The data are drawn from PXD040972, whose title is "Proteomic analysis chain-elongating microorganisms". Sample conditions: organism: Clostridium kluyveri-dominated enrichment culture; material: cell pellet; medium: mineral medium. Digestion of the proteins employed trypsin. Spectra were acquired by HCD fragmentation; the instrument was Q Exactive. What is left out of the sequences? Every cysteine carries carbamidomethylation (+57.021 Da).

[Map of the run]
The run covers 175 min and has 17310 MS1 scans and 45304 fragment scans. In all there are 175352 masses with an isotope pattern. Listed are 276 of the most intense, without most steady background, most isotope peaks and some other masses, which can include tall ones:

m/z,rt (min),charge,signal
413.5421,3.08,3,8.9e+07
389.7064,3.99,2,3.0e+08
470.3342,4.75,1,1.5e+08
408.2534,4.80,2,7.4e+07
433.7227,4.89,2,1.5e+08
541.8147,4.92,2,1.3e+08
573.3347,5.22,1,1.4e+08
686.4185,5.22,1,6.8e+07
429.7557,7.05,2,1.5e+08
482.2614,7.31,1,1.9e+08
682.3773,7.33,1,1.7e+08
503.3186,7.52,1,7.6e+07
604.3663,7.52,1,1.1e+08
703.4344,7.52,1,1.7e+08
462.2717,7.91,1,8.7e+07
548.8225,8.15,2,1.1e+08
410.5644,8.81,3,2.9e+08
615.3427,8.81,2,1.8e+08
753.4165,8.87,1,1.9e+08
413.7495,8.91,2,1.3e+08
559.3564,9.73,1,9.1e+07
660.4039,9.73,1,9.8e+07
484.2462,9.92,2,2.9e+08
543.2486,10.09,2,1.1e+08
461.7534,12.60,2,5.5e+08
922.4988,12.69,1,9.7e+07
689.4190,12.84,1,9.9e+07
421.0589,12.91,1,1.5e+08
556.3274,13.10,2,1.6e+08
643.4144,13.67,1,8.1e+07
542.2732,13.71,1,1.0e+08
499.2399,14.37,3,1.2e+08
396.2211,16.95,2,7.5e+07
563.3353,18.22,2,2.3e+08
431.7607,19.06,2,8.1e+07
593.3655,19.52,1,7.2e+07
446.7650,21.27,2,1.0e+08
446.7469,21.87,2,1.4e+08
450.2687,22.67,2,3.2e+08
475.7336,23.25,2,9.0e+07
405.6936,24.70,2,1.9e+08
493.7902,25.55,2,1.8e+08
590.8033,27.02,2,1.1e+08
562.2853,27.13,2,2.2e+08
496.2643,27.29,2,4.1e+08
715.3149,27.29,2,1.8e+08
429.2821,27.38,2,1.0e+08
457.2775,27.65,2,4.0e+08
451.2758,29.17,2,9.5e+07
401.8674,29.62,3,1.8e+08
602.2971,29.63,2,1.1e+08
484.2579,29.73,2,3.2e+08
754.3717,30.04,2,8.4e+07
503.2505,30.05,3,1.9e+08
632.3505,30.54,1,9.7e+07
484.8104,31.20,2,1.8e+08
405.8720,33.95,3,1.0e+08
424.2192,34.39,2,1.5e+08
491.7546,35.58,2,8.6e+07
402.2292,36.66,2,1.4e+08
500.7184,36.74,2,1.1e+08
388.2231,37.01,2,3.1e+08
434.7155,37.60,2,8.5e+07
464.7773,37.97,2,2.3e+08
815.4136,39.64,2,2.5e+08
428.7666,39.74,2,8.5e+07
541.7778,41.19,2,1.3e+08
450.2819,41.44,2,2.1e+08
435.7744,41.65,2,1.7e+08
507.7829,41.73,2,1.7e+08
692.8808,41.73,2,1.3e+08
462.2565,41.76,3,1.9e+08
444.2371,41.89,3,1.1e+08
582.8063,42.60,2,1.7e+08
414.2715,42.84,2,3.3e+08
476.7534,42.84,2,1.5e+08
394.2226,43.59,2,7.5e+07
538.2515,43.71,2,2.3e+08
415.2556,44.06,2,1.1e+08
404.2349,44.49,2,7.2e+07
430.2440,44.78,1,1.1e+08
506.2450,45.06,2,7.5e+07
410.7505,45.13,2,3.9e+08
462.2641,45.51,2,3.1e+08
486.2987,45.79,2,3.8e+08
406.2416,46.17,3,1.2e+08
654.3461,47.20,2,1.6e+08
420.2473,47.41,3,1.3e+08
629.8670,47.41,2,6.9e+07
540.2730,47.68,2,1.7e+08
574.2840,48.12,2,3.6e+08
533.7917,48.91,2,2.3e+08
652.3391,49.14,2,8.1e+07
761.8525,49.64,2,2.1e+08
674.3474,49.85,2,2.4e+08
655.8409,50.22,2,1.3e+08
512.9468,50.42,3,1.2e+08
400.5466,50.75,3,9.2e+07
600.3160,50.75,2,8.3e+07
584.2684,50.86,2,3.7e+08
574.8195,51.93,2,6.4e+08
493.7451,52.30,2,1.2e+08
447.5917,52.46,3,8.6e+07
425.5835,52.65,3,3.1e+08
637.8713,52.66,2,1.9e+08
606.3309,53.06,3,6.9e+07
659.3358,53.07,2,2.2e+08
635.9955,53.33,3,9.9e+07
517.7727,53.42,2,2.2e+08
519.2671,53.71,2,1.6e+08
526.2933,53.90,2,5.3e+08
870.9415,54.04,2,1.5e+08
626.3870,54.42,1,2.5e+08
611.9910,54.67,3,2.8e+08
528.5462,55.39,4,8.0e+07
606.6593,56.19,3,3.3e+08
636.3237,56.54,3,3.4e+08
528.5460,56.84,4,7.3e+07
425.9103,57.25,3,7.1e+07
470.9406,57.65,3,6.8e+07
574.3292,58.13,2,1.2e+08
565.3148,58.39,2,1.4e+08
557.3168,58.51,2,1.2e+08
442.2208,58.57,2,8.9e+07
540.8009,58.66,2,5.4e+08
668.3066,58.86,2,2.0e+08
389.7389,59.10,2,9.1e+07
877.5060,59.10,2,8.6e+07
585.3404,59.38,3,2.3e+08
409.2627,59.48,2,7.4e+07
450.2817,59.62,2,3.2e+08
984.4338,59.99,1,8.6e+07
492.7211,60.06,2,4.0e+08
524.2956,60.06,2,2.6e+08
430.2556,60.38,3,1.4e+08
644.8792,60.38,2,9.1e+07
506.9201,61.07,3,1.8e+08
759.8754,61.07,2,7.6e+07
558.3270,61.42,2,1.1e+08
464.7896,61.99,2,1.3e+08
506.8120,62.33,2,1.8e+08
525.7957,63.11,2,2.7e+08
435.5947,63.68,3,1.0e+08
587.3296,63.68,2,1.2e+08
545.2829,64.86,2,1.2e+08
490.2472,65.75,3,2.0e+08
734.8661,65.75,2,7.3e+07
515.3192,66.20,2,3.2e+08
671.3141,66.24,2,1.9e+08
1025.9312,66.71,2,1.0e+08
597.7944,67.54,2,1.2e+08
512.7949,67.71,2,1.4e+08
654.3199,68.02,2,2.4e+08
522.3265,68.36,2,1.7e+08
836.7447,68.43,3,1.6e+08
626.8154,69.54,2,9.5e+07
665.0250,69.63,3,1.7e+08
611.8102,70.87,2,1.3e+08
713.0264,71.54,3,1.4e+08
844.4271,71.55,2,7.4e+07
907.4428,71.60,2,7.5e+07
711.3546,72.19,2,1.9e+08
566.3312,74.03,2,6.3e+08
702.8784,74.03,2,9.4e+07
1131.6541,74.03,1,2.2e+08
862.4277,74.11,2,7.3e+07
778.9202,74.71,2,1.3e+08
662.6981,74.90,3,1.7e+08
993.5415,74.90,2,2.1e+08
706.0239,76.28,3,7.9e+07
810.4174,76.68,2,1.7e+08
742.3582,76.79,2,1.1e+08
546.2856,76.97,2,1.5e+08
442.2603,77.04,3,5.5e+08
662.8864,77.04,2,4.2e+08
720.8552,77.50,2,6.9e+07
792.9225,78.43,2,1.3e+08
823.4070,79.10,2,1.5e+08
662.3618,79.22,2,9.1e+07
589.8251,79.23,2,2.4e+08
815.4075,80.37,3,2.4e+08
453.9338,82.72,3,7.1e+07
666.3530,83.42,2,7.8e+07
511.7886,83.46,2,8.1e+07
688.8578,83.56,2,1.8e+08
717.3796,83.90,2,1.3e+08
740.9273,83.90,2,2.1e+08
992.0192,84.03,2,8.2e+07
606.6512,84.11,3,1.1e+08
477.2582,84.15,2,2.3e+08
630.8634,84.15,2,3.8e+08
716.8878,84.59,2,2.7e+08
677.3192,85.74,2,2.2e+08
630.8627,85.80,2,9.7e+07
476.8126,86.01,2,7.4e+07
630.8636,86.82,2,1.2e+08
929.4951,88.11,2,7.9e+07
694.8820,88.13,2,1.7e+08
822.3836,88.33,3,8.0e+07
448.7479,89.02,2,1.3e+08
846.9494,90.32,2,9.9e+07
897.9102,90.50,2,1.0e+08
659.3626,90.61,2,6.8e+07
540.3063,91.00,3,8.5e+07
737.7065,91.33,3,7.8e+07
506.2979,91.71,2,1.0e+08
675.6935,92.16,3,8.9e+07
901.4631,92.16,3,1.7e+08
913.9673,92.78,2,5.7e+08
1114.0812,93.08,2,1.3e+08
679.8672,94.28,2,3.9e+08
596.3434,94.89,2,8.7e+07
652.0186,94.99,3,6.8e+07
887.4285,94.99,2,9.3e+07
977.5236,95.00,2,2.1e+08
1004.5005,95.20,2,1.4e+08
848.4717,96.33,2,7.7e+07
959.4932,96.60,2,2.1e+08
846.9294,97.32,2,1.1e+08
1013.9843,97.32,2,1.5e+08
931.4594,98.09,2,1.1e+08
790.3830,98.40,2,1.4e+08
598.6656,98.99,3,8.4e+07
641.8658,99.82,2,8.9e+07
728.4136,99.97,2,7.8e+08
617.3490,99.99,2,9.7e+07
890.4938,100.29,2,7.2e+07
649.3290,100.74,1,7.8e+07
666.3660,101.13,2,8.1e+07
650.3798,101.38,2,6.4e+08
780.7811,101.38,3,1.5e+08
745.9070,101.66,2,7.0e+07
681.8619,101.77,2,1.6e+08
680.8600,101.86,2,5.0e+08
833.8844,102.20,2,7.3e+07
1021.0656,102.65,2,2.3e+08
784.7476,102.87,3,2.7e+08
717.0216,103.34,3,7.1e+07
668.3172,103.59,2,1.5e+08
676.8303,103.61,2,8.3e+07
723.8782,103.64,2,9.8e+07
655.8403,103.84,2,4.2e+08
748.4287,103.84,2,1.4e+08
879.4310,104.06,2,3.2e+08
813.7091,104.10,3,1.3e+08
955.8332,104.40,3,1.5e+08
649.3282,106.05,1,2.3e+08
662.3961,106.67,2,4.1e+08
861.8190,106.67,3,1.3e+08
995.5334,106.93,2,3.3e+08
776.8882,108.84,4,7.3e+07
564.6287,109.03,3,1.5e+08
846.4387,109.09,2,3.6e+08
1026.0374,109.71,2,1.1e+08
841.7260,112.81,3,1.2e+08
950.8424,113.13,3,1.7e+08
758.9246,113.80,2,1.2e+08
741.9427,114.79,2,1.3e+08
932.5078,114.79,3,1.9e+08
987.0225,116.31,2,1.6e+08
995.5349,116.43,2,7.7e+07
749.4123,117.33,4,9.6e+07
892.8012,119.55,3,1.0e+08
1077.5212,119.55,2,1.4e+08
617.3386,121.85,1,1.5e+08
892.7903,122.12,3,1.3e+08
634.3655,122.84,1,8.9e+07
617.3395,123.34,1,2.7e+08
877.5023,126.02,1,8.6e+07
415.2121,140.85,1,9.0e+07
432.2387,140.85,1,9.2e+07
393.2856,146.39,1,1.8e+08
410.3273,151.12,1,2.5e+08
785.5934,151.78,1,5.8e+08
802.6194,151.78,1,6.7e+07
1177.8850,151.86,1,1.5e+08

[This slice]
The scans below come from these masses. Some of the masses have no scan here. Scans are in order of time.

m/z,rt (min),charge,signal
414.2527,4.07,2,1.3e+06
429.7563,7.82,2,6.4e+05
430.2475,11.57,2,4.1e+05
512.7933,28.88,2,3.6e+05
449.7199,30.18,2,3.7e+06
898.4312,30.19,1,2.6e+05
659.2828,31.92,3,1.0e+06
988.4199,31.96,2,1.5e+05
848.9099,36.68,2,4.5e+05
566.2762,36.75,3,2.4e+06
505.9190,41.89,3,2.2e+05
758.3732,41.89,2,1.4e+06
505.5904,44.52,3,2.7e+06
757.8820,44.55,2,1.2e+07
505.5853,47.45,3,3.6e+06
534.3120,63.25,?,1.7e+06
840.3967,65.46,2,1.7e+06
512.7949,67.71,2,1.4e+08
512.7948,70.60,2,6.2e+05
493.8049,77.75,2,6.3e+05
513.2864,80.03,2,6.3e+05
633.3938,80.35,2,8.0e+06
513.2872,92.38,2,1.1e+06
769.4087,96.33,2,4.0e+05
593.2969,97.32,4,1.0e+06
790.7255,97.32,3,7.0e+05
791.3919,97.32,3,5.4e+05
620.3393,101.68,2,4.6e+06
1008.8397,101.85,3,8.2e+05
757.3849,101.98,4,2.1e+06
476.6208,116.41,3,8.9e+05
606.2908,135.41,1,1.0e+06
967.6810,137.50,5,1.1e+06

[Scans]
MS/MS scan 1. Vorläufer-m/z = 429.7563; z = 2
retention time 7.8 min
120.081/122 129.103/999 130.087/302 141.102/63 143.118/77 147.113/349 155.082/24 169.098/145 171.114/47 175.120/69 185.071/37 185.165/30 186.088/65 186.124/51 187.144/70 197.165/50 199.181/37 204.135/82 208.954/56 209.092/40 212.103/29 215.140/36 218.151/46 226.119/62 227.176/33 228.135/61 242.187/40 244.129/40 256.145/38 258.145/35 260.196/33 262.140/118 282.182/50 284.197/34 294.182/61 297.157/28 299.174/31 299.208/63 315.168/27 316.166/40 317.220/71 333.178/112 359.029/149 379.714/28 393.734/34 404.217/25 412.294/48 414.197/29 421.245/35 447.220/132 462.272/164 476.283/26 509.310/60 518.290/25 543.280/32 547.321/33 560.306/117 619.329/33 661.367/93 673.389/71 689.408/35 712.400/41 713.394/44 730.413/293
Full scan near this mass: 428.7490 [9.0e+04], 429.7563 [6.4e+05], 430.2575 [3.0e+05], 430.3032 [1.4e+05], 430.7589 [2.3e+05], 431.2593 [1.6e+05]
Peak assignments: [(147.113, "y1"), (262.140, "y2"), (333.178, "y3"), (447.220, "y4"), (560.306, "y5"), (673.389, "y6"), (730.413, "y7"), (186.124, "b2"), (299.208, "b3"), (412.294, "b4"), (712.400, "b7"), (129.103, "y1-H2O"), (130.087, "y1-NH3"), (244.129, "y2-H2O"), (315.168, "y3-H2O"), (543.280, "y5-NH3"), (169.098, "b2-NH3"), (282.182, "b3-NH3"), (509.310, "b5-NH3"), (421.245, "parent-NH3++"), (284.197, "int GIL"), (299.174, "int LNA"), (414.197, "int LNAD")]
Peptide call: KGILNADK
Est. probability: 0.99

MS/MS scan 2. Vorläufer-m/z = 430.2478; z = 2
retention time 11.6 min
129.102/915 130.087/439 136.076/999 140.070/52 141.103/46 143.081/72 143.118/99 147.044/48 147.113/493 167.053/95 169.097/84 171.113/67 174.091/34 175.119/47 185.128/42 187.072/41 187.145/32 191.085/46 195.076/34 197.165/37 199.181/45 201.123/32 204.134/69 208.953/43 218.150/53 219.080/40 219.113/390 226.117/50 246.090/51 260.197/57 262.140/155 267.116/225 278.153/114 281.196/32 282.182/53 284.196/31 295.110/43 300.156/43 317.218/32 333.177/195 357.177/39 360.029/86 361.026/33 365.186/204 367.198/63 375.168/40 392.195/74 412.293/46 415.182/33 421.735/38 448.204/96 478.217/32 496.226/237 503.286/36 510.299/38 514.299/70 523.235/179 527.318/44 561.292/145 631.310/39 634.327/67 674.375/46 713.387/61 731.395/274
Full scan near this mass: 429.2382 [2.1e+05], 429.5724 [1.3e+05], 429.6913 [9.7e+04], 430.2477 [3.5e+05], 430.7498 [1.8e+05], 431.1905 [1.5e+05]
Against scan 1, the neutral mass is about 0.98 Da heavier. The peaks in common include scan 1's b4, y1, y2 and y3. Moved by the same mass: scan 1's b7 to 713.387, y4 to 448.204, y5 to 561.292, y6 to 674.375, y7 to 731.395.
Peak assignments: [(147.113, "y1"), (262.140, "y2"), (333.177, "y3"), (448.204, "y4"), (561.292, "y5"), (674.375, "y6"), (731.395, "y7"), (412.293, "b4"), (527.318, "b5"), (713.387, "b7"), (129.102, "y1-H2O"), (130.087, "y1-NH3"), (169.097, "b2-NH3"), (281.196, "b3-H2O"), (282.182, "b3-NH3"), (510.299, "b5-NH3"), (421.735, "parent-NH3++"), (284.196, "int GIL"), (300.156, "int LN[+0.9840]A"), (415.182, "int LN[+0.9840]AD")]
Peptide call: KGILN[+0.9840]ADK
Est. probability: 0.99

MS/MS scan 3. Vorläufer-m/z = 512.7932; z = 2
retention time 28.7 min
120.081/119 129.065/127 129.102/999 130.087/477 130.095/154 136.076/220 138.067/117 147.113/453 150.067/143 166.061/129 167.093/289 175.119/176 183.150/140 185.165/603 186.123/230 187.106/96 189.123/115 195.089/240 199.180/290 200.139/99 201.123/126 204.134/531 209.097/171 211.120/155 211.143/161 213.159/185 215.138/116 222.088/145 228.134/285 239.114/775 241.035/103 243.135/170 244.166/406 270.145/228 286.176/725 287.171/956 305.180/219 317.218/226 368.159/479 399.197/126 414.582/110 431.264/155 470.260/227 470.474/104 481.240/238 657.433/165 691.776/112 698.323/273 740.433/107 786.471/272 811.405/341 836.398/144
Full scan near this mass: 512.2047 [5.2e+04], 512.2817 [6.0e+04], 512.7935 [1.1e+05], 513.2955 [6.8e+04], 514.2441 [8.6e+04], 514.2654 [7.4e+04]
Peak assignments: [(147.113, "y1"), (204.134, "y2"), (317.218, "y3"), (431.264, "y4"), (657.433, "y6"), (786.471, "y7"), (239.114, "b2"), (368.159, "b3"), (481.240, "b4"), (129.102, "y1-H2O"), (130.087, "y1-NH3"), (186.123, "y2-H2O"), (187.106, "y2-NH3"), (211.120, "a2"), (470.260, "int EIIN")]
Peptide call: THEIINIGK
Est. probability: 0.99

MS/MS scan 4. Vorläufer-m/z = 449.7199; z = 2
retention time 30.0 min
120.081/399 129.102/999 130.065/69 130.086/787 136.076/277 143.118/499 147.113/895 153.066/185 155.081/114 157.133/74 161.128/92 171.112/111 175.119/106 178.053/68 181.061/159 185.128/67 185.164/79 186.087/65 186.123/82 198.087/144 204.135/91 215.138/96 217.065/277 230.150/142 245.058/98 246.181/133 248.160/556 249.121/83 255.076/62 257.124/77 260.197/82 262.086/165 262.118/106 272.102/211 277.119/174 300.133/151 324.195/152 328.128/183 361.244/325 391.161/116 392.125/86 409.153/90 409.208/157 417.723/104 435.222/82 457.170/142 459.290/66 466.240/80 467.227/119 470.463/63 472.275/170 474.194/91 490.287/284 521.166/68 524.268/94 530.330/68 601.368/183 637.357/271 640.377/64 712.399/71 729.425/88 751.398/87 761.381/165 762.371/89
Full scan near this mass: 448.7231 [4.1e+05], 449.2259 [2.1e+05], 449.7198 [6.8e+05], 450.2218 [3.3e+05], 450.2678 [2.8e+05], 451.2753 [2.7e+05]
Peak assignments: [(147.113, "y1"), (248.160, "y2"), (361.244, "y3"), (490.287, "y4"), (637.357, "y5"), (751.398, "y6"), (262.086, "b2"), (409.153, "b3"), (129.102, "y1-H2O"), (130.086, "y1-NH3"), (230.150, "y2-H2O"), (472.275, "y4-H2O"), (198.087, "b2-CH4SO"), (245.058, "b2-NH3"), (392.125, "b3-NH3"), (521.166, "b4-NH3"), (417.723, "parent-CH4SO++"), (391.161, "int NFE"), (120.081, "imm(F)")]
Peptide call: M[+15.9949]NFELTK
Est. probability: 0.99

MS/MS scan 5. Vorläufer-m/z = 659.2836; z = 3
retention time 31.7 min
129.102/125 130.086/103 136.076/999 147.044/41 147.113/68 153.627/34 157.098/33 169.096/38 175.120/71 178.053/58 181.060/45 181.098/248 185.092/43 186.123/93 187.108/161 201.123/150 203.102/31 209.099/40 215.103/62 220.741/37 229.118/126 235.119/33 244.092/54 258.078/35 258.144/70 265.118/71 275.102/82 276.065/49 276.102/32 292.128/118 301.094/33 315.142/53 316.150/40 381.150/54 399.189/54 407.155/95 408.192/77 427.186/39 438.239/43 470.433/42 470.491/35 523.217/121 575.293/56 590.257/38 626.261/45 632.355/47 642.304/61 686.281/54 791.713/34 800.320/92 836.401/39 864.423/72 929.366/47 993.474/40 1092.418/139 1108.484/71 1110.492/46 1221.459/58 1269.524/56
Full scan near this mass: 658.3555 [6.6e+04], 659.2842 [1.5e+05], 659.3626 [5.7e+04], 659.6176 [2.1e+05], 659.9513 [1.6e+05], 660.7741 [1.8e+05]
Peak assignments: [(147.113, "y1"), (438.239, "y3"), (575.293, "y4"), (864.423, "y7"), (993.474, "y8"), (1108.484, "y9"), (292.128, "b2"), (407.155, "b3"), (129.102, "y1-H2O"), (130.086, "y1-NH3"), (258.144, "y2-NH3"), (626.261, "y10-NH3++"), (275.102, "b2-NH3"), (316.150, "int DVT"), (136.076, "imm(Y)")]
Peptide call: YQDVTTCDESTTHYQK
Est. probability: 0.99

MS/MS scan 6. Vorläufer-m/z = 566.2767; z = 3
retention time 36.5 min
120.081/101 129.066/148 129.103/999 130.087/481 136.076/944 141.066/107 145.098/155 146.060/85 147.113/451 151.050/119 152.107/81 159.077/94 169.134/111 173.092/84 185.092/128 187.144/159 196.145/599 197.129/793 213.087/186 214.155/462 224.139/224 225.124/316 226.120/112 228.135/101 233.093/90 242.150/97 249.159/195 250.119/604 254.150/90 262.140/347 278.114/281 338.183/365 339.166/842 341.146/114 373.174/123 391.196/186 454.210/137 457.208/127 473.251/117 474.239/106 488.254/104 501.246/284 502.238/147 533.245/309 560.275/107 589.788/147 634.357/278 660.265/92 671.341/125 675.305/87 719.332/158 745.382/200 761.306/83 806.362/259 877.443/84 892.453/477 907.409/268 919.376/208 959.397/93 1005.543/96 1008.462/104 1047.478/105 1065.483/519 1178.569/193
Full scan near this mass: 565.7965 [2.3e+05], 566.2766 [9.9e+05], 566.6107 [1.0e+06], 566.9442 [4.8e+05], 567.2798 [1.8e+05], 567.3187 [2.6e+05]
Peak assignments: [(147.113, "y1"), (262.140, "y2"), (719.332, "y6"), (806.362, "y7"), (907.409, "y8"), (454.210, "y8++"), (1008.462, "y9"), (1065.483, "y10"), (533.245, "y10++"), (1178.569, "y11"), (589.788, "y11++"), (242.150, "b2"), (129.103, "y1-H2O"), (130.087, "y1-NH3"), (373.174, "y3-H2O"), (1047.478, "y10-H2O"), (224.139, "b2-H2O"), (225.124, "b2-NH3"), (338.183, "b3-H2O"), (339.166, "b3-NH3"), (501.246, "b4-H2O"), (214.155, "a2"), (560.275, "parent-H2O+++"), (141.066, "int GT-H2O"), (159.077, "int GT"), (228.135, "int LN"), (250.119, "int NY-CO"), (278.114, "int NY"), (391.196, "int LNY"), (136.076, "imm(Y)")]
Peptide call: QLNYLGTTSGRDEDK
Est. probability: 0.99

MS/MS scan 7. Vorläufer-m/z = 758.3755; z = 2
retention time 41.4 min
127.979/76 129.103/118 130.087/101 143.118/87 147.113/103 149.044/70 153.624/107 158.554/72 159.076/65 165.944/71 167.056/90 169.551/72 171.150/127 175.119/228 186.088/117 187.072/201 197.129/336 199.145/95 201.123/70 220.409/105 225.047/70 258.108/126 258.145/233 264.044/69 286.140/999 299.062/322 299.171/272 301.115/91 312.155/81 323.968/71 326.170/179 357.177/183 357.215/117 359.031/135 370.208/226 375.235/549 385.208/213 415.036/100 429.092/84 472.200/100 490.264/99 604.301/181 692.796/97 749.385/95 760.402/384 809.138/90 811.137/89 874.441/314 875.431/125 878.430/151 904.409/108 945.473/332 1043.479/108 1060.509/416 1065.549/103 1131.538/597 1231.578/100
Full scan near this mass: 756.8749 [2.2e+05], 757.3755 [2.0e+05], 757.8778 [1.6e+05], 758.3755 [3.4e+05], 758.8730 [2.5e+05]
Peak assignments: [(175.119, "y1"), (375.235, "y3"), (490.264, "y4"), (604.301, "y5"), (760.402, "y7"), (874.441, "y8"), (945.473, "y9"), (1060.509, "y10"), (1131.538, "y11"), (187.072, "b2"), (286.140, "b3"), (385.208, "b4"), (1043.479, "y10-NH3"), (159.076, "a2"), (258.145, "a3"), (357.215, "a4"), (171.150, "int VV-CO"), (186.088, "int AN"), (199.145, "int VV"), (201.123, "int TV"), (258.108, "int ADA"), (301.115, "int DAN"), (357.177, "int VADA")]
Peptide call: ADVVADANGVNN[+0.9840]TVR
Est. probability: 0.98

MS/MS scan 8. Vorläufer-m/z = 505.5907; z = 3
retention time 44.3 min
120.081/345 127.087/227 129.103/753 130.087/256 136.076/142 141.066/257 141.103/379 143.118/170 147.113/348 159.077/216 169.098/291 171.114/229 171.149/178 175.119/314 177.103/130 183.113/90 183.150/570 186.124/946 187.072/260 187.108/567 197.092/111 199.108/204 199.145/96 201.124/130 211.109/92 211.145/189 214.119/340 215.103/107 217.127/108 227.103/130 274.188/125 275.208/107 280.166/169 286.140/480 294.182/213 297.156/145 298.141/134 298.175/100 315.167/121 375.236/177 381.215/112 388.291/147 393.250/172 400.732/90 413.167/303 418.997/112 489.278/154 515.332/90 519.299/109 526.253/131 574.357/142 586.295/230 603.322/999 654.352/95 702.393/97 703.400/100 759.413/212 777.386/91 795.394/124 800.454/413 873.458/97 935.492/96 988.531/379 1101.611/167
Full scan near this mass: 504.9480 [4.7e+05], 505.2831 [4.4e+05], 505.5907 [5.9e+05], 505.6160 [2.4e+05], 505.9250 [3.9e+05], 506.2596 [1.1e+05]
Relative to scan 7, the neutral mass is about 0.99 Da lighter. The peaks in common include scan 7's b2, b3, y1 and y3. Moved by the same mass: that scan's y4 to 489.278, y5 to 603.322, y7 to 759.413, y8 to 873.458.
Peak assignments: [(175.119, "y1"), (274.188, "y2"), (375.236, "y3"), (489.278, "y4"), (603.322, "y5"), (702.393, "y6"), (759.413, "y7"), (873.458, "y8"), (187.072, "b2"), (286.140, "b3"), (586.295, "y5-NH3"), (159.077, "a2"), (297.156, "int NTV-H2O"), (315.167, "int NTV")]
Peptide call: ADVVADANGVNNTVR
Est. probability: 0.99

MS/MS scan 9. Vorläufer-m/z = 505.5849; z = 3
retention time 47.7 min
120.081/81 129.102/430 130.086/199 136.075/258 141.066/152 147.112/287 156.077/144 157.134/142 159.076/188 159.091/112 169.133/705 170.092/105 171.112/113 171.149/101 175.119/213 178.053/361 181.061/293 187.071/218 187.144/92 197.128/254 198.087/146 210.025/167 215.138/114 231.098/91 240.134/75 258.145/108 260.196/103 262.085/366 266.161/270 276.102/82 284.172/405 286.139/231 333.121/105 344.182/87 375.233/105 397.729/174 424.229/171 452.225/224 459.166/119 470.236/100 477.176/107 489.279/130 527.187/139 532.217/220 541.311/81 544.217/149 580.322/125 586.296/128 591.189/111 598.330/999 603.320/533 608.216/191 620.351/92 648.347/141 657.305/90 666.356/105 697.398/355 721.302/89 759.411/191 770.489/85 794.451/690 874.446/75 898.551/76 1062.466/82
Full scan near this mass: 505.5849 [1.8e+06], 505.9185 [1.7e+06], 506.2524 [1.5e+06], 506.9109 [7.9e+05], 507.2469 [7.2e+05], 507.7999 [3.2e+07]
The same precursor as scan 8, but 3 min later. Recurring here: scan 8's b2, b3, y1, y3, y4, y5 and y7.
Peak assignments: [(175.119, "y1"), (375.233, "y3"), (489.279, "y4"), (603.320, "y5"), (759.411, "y7"), (187.071, "b2"), (286.139, "b3"), (586.296, "y5-NH3"), (159.076, "a2"), (258.145, "a3")]
Peptide call: ADVVADANGVNNTVR
Est. probability: 0.90

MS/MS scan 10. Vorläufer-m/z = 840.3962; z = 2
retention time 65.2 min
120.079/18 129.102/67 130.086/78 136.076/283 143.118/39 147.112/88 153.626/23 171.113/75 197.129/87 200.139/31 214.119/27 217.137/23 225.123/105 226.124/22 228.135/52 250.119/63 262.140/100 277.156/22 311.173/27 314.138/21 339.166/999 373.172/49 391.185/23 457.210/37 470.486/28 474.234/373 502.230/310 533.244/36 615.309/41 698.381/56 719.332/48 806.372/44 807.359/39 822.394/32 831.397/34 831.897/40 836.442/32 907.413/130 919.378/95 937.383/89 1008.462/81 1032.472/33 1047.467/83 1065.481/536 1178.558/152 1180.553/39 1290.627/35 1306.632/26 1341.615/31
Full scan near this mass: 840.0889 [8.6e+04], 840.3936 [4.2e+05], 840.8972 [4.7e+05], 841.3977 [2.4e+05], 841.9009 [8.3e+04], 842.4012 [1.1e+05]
Compared with scan 6, this peptide measures about 17.03 Da lighter. The peaks in common include that scan's y2, y6, y7, y8, y9, y10, y10++ and y11. Shifted by that mass: that scan's b2 to 225.123.
Peak assignments: [(147.112, "y1"), (262.140, "y2"), (391.185, "y3"), (719.332, "y6"), (806.372, "y7"), (907.413, "y8"), (1008.462, "y9"), (1065.481, "y10"), (533.244, "y10++"), (1178.558, "y11"), (1341.615, "y12"), (225.123, "b2"), (339.166, "b3"), (502.230, "b4"), (615.309, "b5"), (129.102, "y1-H2O"), (130.086, "y1-NH3"), (373.172, "y3-H2O"), (1047.467, "y10-H2O"), (197.129, "a2"), (311.173, "a3"), (474.234, "a4"), (831.397, "parent-H2O++"), (143.118, "int LG-CO"), (171.113, "int LG"), (200.139, "int LN-CO"), (228.135, "int LN"), (277.156, "int YL"), (136.076, "imm(Y)"), (226.124, "b2 iso1"), (831.897, "parent-H2O++ iso1")]
Peptide call: [-17.0265]-QLNYLGTTSGRDEDK
Est. probability: 0.99

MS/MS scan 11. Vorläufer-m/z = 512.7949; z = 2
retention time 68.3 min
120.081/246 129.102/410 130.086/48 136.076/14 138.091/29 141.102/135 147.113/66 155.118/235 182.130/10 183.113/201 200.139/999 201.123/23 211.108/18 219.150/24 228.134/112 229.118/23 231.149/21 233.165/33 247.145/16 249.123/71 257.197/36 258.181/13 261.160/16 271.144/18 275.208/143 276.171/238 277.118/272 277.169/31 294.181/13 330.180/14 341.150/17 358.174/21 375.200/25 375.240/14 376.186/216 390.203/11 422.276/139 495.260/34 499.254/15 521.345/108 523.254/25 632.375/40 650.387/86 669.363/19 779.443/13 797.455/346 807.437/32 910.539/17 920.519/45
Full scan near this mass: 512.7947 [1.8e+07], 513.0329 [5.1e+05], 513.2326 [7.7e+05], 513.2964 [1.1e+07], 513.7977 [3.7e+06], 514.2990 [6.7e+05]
Peak assignments: [(147.113, "y1"), (275.208, "y2"), (422.276, "y3"), (521.345, "y4"), (650.387, "y5"), (797.455, "y6"), (910.539, "y7"), (228.134, "b2"), (375.200, "b3"), (129.102, "y1-H2O"), (130.086, "y1-NH3"), (257.197, "y2-H2O"), (258.181, "y2-NH3"), (632.375, "y5-H2O"), (779.443, "y6-H2O"), (211.108, "b2-NH3"), (358.174, "b3-NH3"), (200.139, "a2"), (201.123, "int EV-CO"), (219.150, "int VF-CO"), (229.118, "int EV"), (233.165, "int IF-CO"), (247.145, "int VF"), (249.123, "int FE-CO"), (261.160, "int IF"), (276.171, "int FK"), (277.118, "int FE"), (375.240, "int VFK"), (376.186, "int FEV"), (390.203, "int IFE"), (523.254, "int FEVF"), (120.081, "imm(F)")]
Peptide call: NIFEVFKK
Est. probability: 0.99

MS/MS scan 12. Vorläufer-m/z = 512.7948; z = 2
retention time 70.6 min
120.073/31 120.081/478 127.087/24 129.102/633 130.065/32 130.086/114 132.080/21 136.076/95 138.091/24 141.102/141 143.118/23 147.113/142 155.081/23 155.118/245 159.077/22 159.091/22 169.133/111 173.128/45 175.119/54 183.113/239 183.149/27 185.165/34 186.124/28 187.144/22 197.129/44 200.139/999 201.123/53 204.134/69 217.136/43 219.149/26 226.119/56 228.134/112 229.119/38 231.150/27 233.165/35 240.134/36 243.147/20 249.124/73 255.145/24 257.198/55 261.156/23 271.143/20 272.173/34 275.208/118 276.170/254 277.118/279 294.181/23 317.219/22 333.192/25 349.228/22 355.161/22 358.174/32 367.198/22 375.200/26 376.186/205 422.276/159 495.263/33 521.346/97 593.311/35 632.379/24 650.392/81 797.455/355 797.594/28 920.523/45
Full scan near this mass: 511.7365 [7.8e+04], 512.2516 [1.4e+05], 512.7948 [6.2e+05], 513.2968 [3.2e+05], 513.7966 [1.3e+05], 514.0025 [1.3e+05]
The same precursor as scan 11, but 2 min later. Recurring here: that scan's b2, b3, y1, y2, y3, y4, y5 and y6.
Peak assignments: [(147.113, "y1"), (275.208, "y2"), (422.276, "y3"), (521.346, "y4"), (650.392, "y5"), (797.455, "y6"), (228.134, "b2"), (375.200, "b3"), (129.102, "y1-H2O"), (130.086, "y1-NH3"), (257.198, "y2-H2O"), (632.379, "y5-H2O"), (358.174, "b3-NH3"), (200.139, "a2"), (201.123, "int EV-CO"), (229.119, "int EV"), (249.124, "int FE-CO"), (276.170, "int FK"), (277.118, "int FE"), (376.186, "int FEV"), (120.081, "imm(F)")]
Peptide call: NIFEVFKK
Est. probability: 0.99

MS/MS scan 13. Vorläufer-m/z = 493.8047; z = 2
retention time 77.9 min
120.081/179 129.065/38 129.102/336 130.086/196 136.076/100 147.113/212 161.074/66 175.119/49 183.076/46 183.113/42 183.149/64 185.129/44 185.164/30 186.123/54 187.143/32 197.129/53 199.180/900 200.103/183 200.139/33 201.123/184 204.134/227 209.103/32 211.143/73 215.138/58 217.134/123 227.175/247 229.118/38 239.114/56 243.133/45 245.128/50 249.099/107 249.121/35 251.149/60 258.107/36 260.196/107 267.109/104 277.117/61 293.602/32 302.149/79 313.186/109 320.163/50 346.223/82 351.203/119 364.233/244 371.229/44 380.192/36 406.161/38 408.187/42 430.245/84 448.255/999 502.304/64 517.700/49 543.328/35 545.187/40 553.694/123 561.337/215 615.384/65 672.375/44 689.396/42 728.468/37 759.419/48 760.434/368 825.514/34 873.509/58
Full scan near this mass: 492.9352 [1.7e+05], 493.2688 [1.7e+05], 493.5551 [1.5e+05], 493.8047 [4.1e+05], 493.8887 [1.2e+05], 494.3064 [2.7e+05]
Peak assignments: [(147.113, "y1"), (204.134, "y2"), (351.203, "y3"), (448.255, "y4"), (561.337, "y5"), (689.396, "y6"), (760.434, "y7"), (873.509, "y8"), (227.175, "b2"), (129.102, "y1-H2O"), (130.086, "y1-NH3"), (186.123, "y2-H2O"), (430.245, "y4-H2O"), (672.375, "y6-NH3"), (199.180, "a2"), (183.149, "int LP-CO"), (185.129, "int IA"), (200.103, "int AQ"), (211.143, "int LP"), (217.134, "int PF-CO"), (245.128, "int PF"), (302.149, "int PFG"), (313.186, "int IAQ"), (120.081, "imm(F)")]
Peptide call: LIAQLPFGK
Est. probability: 0.99

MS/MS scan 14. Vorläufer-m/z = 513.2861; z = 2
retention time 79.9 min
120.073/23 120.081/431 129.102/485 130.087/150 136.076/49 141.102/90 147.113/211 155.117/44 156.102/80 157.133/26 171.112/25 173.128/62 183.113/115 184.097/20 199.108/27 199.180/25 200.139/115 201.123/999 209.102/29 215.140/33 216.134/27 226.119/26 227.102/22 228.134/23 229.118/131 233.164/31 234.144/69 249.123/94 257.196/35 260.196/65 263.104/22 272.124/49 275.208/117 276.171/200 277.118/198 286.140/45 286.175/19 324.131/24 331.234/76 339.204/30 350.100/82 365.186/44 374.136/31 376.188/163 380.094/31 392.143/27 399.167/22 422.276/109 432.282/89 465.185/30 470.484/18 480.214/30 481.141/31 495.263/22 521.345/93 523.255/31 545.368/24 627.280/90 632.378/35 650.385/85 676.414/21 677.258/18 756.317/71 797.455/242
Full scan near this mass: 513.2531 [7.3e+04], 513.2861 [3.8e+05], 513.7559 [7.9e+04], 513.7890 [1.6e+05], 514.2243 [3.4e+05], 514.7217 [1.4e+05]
Compared with scan 11, this peptide measures about 0.98 Da heavier. The peaks in common include scan 11's y1, y2, y3, y4, y5 and y6. Shifted by that mass: that scan's b2 to 229.118, b3 to 376.188.
Peak assignments: [(147.113, "y1"), (275.208, "y2"), (422.276, "y3"), (521.345, "y4"), (650.385, "y5"), (797.455, "y6"), (229.118, "b2"), (376.188, "b3"), (129.102, "y1-H2O"), (130.087, "y1-NH3"), (257.196, "y2-H2O"), (632.378, "y5-H2O"), (201.123, "a2"), (249.123, "int FE-CO"), (276.171, "int FK"), (277.118, "int FE"), (523.255, "int FEVF"), (120.081, "imm(F)")]
Peptide call: N[+0.9840]IFEVFKK
Est. probability: 0.98

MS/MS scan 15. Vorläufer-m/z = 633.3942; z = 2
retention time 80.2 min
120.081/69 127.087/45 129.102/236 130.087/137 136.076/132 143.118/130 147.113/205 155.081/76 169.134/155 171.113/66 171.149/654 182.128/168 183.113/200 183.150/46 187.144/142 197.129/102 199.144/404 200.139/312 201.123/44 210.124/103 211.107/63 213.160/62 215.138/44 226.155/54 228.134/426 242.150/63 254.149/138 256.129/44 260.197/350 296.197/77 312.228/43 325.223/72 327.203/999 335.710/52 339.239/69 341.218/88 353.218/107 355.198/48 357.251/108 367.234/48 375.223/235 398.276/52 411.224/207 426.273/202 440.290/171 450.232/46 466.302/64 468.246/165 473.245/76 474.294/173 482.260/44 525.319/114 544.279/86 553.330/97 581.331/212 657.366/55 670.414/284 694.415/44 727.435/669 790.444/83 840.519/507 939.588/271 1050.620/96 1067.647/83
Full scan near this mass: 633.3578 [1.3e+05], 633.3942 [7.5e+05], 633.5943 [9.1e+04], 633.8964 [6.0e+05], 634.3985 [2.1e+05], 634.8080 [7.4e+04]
Peak assignments: [(147.113, "y1"), (260.197, "y2"), (375.223, "y3"), (474.294, "y4"), (670.414, "y6"), (335.710, "y6++"), (727.435, "y7"), (840.519, "y8"), (939.588, "y9"), (1067.647, "y10"), (199.144, "b2"), (327.203, "b3"), (426.273, "b4"), (129.102, "y1-H2O"), (130.087, "y1-NH3"), (1050.620, "y10-NH3"), (525.319, "y10-H2O++"), (171.149, "a2"), (398.276, "a4"), (127.087, "int GP-CO"), (143.118, "int IG-CO"), (155.081, "int GP"), (169.134, "int PV-CO"), (171.113, "int IG"), (197.129, "int PV"), (200.139, "int VQ-CO"), (213.160, "int VI"), (228.134, "int VQ"), (254.149, "int GPV"), (296.197, "int PVV"), (341.218, "int QVI"), (353.218, "int GPVV"), (367.234, "int VIGP"), (411.224, "int PVVD"), (440.290, "int VQVI")]
Peptide call: VVQVIGPVVDIK
Est. probability: 0.99

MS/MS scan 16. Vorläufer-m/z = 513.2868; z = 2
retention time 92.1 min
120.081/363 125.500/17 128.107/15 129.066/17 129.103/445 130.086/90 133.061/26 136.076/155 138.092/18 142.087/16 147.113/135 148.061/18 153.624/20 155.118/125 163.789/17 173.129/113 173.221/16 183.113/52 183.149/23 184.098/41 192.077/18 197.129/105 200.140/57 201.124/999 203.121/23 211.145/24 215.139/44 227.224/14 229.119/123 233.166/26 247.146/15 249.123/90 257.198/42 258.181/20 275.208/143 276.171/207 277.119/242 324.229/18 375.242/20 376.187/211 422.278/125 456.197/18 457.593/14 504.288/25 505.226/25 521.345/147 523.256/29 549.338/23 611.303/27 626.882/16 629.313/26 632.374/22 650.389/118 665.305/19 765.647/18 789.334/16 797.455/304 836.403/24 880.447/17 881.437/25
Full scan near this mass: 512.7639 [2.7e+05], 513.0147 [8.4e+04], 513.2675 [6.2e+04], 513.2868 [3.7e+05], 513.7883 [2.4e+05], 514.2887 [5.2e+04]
The same precursor as scan 14, but 12 min later. The peaks in common include that scan's b2, b3, y1, y2, y3, y4, y5 and y6.
Peak assignments: [(147.113, "y1"), (275.208, "y2"), (422.278, "y3"), (521.345, "y4"), (650.389, "y5"), (797.455, "y6"), (229.119, "b2"), (376.187, "b3"), (505.226, "b4"), (129.103, "y1-H2O"), (130.086, "y1-NH3"), (257.198, "y2-H2O"), (258.181, "y2-NH3"), (632.374, "y5-H2O"), (201.124, "a2"), (504.288, "parent-H2O++"), (247.146, "int VF"), (249.123, "int FE-CO"), (276.171, "int FK"), (277.119, "int FE"), (375.242, "int VFK"), (523.256, "int FEVF"), (120.081, "imm(F)")]
Peptide call: N[+0.9840]IFEVFKK
Est. probability: 0.98

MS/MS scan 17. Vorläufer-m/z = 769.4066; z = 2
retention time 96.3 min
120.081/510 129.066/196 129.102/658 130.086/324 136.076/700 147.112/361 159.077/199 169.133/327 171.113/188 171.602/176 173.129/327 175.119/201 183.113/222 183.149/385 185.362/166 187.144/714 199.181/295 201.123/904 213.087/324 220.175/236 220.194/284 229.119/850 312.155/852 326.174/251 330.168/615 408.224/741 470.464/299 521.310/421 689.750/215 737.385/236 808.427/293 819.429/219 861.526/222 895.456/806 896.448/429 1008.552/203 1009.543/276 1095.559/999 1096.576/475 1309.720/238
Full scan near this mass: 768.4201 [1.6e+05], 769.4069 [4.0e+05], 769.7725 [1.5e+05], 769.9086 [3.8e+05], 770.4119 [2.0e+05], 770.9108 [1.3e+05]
Peak assignments: [(147.112, "y1"), (408.224, "y4"), (521.310, "y5"), (737.385, "y7"), (808.427, "y8"), (895.456, "y9"), (1008.552, "y10"), (1095.559, "y11"), (1309.720, "y13"), (229.119, "b2"), (330.168, "b3"), (129.102, "y1-H2O"), (130.086, "y1-NH3"), (312.155, "b3-H2O"), (201.123, "a2"), (159.077, "int SA"), (171.113, "int IG"), (120.081, "imm(F)")]
Peptide call: VETISLSATDIGGFK
Est. probability: 0.99

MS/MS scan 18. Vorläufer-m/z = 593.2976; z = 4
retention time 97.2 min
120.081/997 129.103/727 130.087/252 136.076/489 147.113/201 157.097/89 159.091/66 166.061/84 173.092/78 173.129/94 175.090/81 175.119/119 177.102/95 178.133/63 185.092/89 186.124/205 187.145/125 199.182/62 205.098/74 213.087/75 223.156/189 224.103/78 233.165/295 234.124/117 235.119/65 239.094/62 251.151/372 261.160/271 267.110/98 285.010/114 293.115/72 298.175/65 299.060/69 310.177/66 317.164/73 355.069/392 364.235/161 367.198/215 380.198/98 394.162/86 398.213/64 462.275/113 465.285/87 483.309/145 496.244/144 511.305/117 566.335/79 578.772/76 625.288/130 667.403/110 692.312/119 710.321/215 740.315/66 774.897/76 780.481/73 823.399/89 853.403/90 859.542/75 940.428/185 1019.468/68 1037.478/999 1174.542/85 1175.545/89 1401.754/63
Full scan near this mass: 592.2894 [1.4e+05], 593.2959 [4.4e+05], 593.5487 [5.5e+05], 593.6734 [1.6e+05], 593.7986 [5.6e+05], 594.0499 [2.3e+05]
Peak assignments: [(147.113, "y1"), (310.177, "y2"), (367.198, "y3"), (496.244, "y4"), (625.288, "y5"), (740.315, "y6"), (853.403, "y7"), (940.428, "y8"), (1037.478, "y9"), (1174.542, "y10"), (317.164, "b3"), (710.321, "b6"), (823.399, "b7"), (129.103, "y1-H2O"), (130.087, "y1-NH3"), (1019.468, "y9-H2O"), (578.772, "y10-H2O++"), (692.312, "b6-H2O"), (157.097, "int PS-CO"), (185.092, "int PS"), (186.124, "int GK"), (223.156, "int LH-CO"), (233.165, "int IF-CO"), (235.119, "int HP"), (251.151, "int LH"), (261.160, "int IF"), (293.115, "int YE"), (298.175, "int PSL"), (364.235, "int ILH"), (394.162, "int YET"), (511.305, "int FILH"), (120.081, "imm(F)"), (136.076, "imm(Y)"), (1175.545, "y10 iso1")]
Peptide call: MGKYETIFILHPSLDEEGYK
Est. probability: 0.99

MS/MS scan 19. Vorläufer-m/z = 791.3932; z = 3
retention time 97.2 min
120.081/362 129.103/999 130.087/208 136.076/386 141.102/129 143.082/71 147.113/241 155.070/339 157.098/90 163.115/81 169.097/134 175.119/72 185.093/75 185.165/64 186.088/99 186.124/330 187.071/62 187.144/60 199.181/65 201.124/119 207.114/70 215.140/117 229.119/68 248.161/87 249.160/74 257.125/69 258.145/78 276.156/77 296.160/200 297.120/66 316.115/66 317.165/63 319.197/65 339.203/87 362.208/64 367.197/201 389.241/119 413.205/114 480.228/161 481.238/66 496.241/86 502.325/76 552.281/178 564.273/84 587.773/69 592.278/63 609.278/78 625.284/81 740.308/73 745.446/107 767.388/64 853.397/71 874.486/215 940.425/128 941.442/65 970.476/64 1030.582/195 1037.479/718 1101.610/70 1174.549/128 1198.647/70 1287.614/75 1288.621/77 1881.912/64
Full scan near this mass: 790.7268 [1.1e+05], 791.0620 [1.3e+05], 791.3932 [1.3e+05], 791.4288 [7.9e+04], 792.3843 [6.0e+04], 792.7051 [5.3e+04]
Peak assignments: [(147.113, "y1"), (367.197, "y3"), (496.241, "y4"), (625.284, "y5"), (740.308, "y6"), (853.397, "y7"), (940.425, "y8"), (1037.479, "y9"), (1174.549, "y10"), (587.773, "y10++"), (1287.614, "y11"), (317.165, "b3"), (480.228, "b4"), (609.278, "b5"), (970.476, "b8"), (129.103, "y1-H2O"), (130.087, "y1-NH3"), (316.115, "int EEG"), (362.208, "int TIF"), (413.205, "int PSLD"), (120.081, "imm(F)"), (136.076, "imm(Y)"), (1288.621, "y11 iso1")]
Peptide call: MGKYETIFILHPSLDEEGYK picked at isotope +2
Est. probability: 0.99

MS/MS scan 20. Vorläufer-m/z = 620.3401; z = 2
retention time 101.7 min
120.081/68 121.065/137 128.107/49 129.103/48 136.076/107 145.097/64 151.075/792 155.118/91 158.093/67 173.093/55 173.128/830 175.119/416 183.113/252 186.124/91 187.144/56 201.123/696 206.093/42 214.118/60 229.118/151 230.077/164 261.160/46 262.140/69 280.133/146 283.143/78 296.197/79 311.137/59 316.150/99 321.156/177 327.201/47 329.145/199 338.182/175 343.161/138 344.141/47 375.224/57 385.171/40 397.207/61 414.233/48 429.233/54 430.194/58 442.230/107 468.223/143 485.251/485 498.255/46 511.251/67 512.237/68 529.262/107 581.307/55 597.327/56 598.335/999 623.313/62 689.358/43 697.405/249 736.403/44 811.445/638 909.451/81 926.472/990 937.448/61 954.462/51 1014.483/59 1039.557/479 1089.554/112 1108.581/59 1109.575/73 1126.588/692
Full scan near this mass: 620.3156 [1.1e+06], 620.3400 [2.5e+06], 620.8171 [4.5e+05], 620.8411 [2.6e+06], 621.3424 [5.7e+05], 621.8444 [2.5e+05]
Peak assignments: [(175.119, "y1"), (338.182, "y2"), (485.251, "y3"), (598.335, "y4"), (697.405, "y5"), (811.445, "y6"), (926.472, "y7"), (1039.557, "y8"), (1126.588, "y9"), (201.123, "b2"), (429.233, "b4"), (158.093, "y1-NH3"), (321.156, "y2-NH3"), (468.223, "y3-NH3"), (581.307, "y4-NH3"), (909.451, "y7-NH3"), (1108.581, "y9-H2O"), (183.113, "b2-H2O"), (296.197, "b3-H2O"), (173.128, "a2"), (186.124, "int NV-CO"), (214.118, "int NV"), (229.118, "int ID"), (230.077, "int DN"), (261.160, "int IF"), (283.143, "int FY-CO"), (311.137, "int FY"), (316.150, "int SID"), (327.201, "int NVI"), (329.145, "int DNV"), (343.161, "int IDN"), (430.194, "int SIDN"), (442.230, "int IDNV"), (120.081, "imm(F)"), (136.076, "imm(Y)"), (1109.575, "y9-H2O iso1")]
Peptide call: ISIDNVIFYR
Est. probability: 0.99

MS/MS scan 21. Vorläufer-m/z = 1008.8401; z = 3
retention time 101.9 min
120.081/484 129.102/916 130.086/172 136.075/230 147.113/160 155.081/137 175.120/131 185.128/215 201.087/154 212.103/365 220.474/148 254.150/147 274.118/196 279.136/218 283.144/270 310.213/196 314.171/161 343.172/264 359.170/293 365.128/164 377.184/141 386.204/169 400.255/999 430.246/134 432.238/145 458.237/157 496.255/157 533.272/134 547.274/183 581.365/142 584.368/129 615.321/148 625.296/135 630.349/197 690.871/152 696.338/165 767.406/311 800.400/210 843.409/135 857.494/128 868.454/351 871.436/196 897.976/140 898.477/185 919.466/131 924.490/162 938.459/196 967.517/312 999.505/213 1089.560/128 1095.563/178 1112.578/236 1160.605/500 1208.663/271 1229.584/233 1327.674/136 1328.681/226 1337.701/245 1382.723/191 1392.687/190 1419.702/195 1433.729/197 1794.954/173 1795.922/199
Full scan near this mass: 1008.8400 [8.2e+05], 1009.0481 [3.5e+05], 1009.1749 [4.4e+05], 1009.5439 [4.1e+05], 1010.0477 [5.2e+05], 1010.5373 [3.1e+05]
Peak assignments: [(147.113, "y1"), (400.255, "y4"), (630.349, "y6"), (767.406, "y7"), (868.454, "y8"), (967.517, "y9"), (1095.563, "y10"), (1208.663, "y11"), (1337.701, "y12"), (1794.954, "y16"), (897.976, "y16++"), (496.255, "b4"), (625.296, "b5"), (696.338, "b6"), (843.409, "b7"), (1229.584, "b11"), (129.102, "y1-H2O"), (130.086, "y1-NH3"), (924.490, "y17-H2O++"), (283.144, "a2"), (254.150, "int PGV"), (359.170, "int PNF"), (386.204, "int KGEA"), (458.237, "int PNFV"), (120.081, "imm(F)"), (136.075, "imm(Y)"), (898.477, "y16++ iso1")]
Peptide call: FYKGEAFSVEAPNFVELQVTHTEPGVK picked at isotope +1
Est. probability: 0.65
Could also be: FYKGEAFSVEAPN[+0.9840]FVELQVTHTEPGVK (0.35)

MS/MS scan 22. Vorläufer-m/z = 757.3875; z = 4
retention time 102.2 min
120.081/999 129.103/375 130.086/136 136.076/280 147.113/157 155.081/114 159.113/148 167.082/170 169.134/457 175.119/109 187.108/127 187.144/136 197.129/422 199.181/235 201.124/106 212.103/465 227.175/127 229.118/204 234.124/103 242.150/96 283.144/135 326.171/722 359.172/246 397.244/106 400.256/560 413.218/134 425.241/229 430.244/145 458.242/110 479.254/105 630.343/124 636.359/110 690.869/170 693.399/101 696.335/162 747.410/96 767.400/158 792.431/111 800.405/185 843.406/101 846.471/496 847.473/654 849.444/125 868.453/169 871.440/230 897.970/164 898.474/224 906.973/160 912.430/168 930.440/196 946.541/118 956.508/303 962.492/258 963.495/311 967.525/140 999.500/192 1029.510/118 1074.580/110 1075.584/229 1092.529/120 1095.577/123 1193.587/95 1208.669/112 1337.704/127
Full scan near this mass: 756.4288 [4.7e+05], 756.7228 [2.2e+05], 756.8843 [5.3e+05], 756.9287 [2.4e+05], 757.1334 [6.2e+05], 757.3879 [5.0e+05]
Peak assignments: [(147.113, "y1"), (400.256, "y4"), (630.343, "y6"), (767.400, "y7"), (868.453, "y8"), (967.525, "y9"), (1095.577, "y10"), (1208.669, "y11"), (1337.704, "y12"), (792.431, "y14++"), (849.444, "y15++"), (897.970, "y16++"), (800.405, "y22+++"), (696.335, "b6"), (843.406, "b7"), (930.440, "b8"), (1029.510, "b9"), (129.103, "y1-H2O"), (130.086, "y1-NH3"), (912.430, "b8-H2O"), (283.144, "a2"), (359.172, "int PNF"), (458.242, "int PNFV"), (120.081, "imm(F)"), (136.076, "imm(Y)"), (898.474, "y16++ iso1")]
Peptide call: FYKGEAFSVEAPNFVELQVTHTEPGVK picked at isotope +3
Est. probability: 0.99

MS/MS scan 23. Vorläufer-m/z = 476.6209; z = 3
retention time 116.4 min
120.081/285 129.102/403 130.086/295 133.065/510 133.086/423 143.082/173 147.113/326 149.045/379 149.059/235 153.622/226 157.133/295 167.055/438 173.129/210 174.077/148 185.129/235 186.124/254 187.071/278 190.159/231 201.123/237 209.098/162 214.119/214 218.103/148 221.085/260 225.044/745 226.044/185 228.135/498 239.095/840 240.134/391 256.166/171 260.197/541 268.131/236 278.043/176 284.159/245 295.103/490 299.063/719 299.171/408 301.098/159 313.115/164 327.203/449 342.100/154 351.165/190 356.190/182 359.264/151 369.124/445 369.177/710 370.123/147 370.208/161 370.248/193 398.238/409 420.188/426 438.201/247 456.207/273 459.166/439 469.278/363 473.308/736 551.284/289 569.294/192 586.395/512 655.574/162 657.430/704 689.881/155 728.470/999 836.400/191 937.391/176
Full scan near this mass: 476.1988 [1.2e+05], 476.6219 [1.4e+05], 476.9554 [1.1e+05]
Peak assignments: [(147.113, "y1"), (260.197, "y2"), (359.264, "y3"), (473.308, "y4"), (586.395, "y5"), (657.430, "y6"), (728.470, "y7"), (187.071, "b2"), (129.102, "y1-H2O"), (130.086, "y1-NH3"), (268.131, "b3-H2O"), (369.177, "b4-H2O"), (456.207, "b5-H2O"), (569.294, "b6-H2O"), (256.166, "int IAA"), (299.171, "int AIN"), (327.203, "int INV"), (370.208, "int AAIN"), (398.238, "int AINV")]
Peptide call: EGVTSLIAAINVLK
Est. probability: 0.99

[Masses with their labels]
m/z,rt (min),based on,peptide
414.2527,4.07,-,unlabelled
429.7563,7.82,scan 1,KGILNADK
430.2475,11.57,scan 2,KGILN[+0.9840]ADK
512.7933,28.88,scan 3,THEIINIGK
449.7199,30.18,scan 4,M[+15.9949]NFELTK
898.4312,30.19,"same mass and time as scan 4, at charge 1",M[+15.9949]NFELTK
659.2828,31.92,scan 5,YQDVTTCDESTTHYQK
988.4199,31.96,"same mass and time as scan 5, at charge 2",YQDVTTCDESTTHYQK
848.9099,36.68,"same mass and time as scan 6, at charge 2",QLNYLGTTSGRDEDK
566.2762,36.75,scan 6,QLNYLGTTSGRDEDK
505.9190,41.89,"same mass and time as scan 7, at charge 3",ADVVADANGVNN[+0.9840]TVR
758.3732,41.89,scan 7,ADVVADANGVNN[+0.9840]TVR
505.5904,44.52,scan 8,ADVVADANGVNNTVR
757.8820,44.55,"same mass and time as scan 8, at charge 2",ADVVADANGVNNTVR
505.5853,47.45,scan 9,ADVVADANGVNNTVR
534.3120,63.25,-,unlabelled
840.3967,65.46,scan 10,[-17.0265]-QLNYLGTTSGRDEDK
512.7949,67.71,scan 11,NIFEVFKK
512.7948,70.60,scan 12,NIFEVFKK
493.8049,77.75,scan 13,LIAQLPFGK
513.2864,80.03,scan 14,N[+0.9840]IFEVFKK
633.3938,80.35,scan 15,VVQVIGPVVDIK
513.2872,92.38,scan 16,N[+0.9840]IFEVFKK
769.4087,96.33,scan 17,VETISLSATDIGGFK
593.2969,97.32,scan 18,MGKYETIFILHPSLDEEGYK
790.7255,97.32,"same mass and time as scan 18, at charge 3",MGKYETIFILHPSLDEEGYK
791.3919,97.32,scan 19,MGKYETIFILHPSLDEEGYK picked at isotope +2
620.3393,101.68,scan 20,ISIDNVIFYR
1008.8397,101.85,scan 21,FYKGEAFSVEAPNFVELQVTHTEPGVK picked at isotope +1 (uncertain)
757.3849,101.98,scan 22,FYKGEAFSVEAPNFVELQVTHTEPGVK picked at isotope +3
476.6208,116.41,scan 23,EGVTSLIAAINVLK
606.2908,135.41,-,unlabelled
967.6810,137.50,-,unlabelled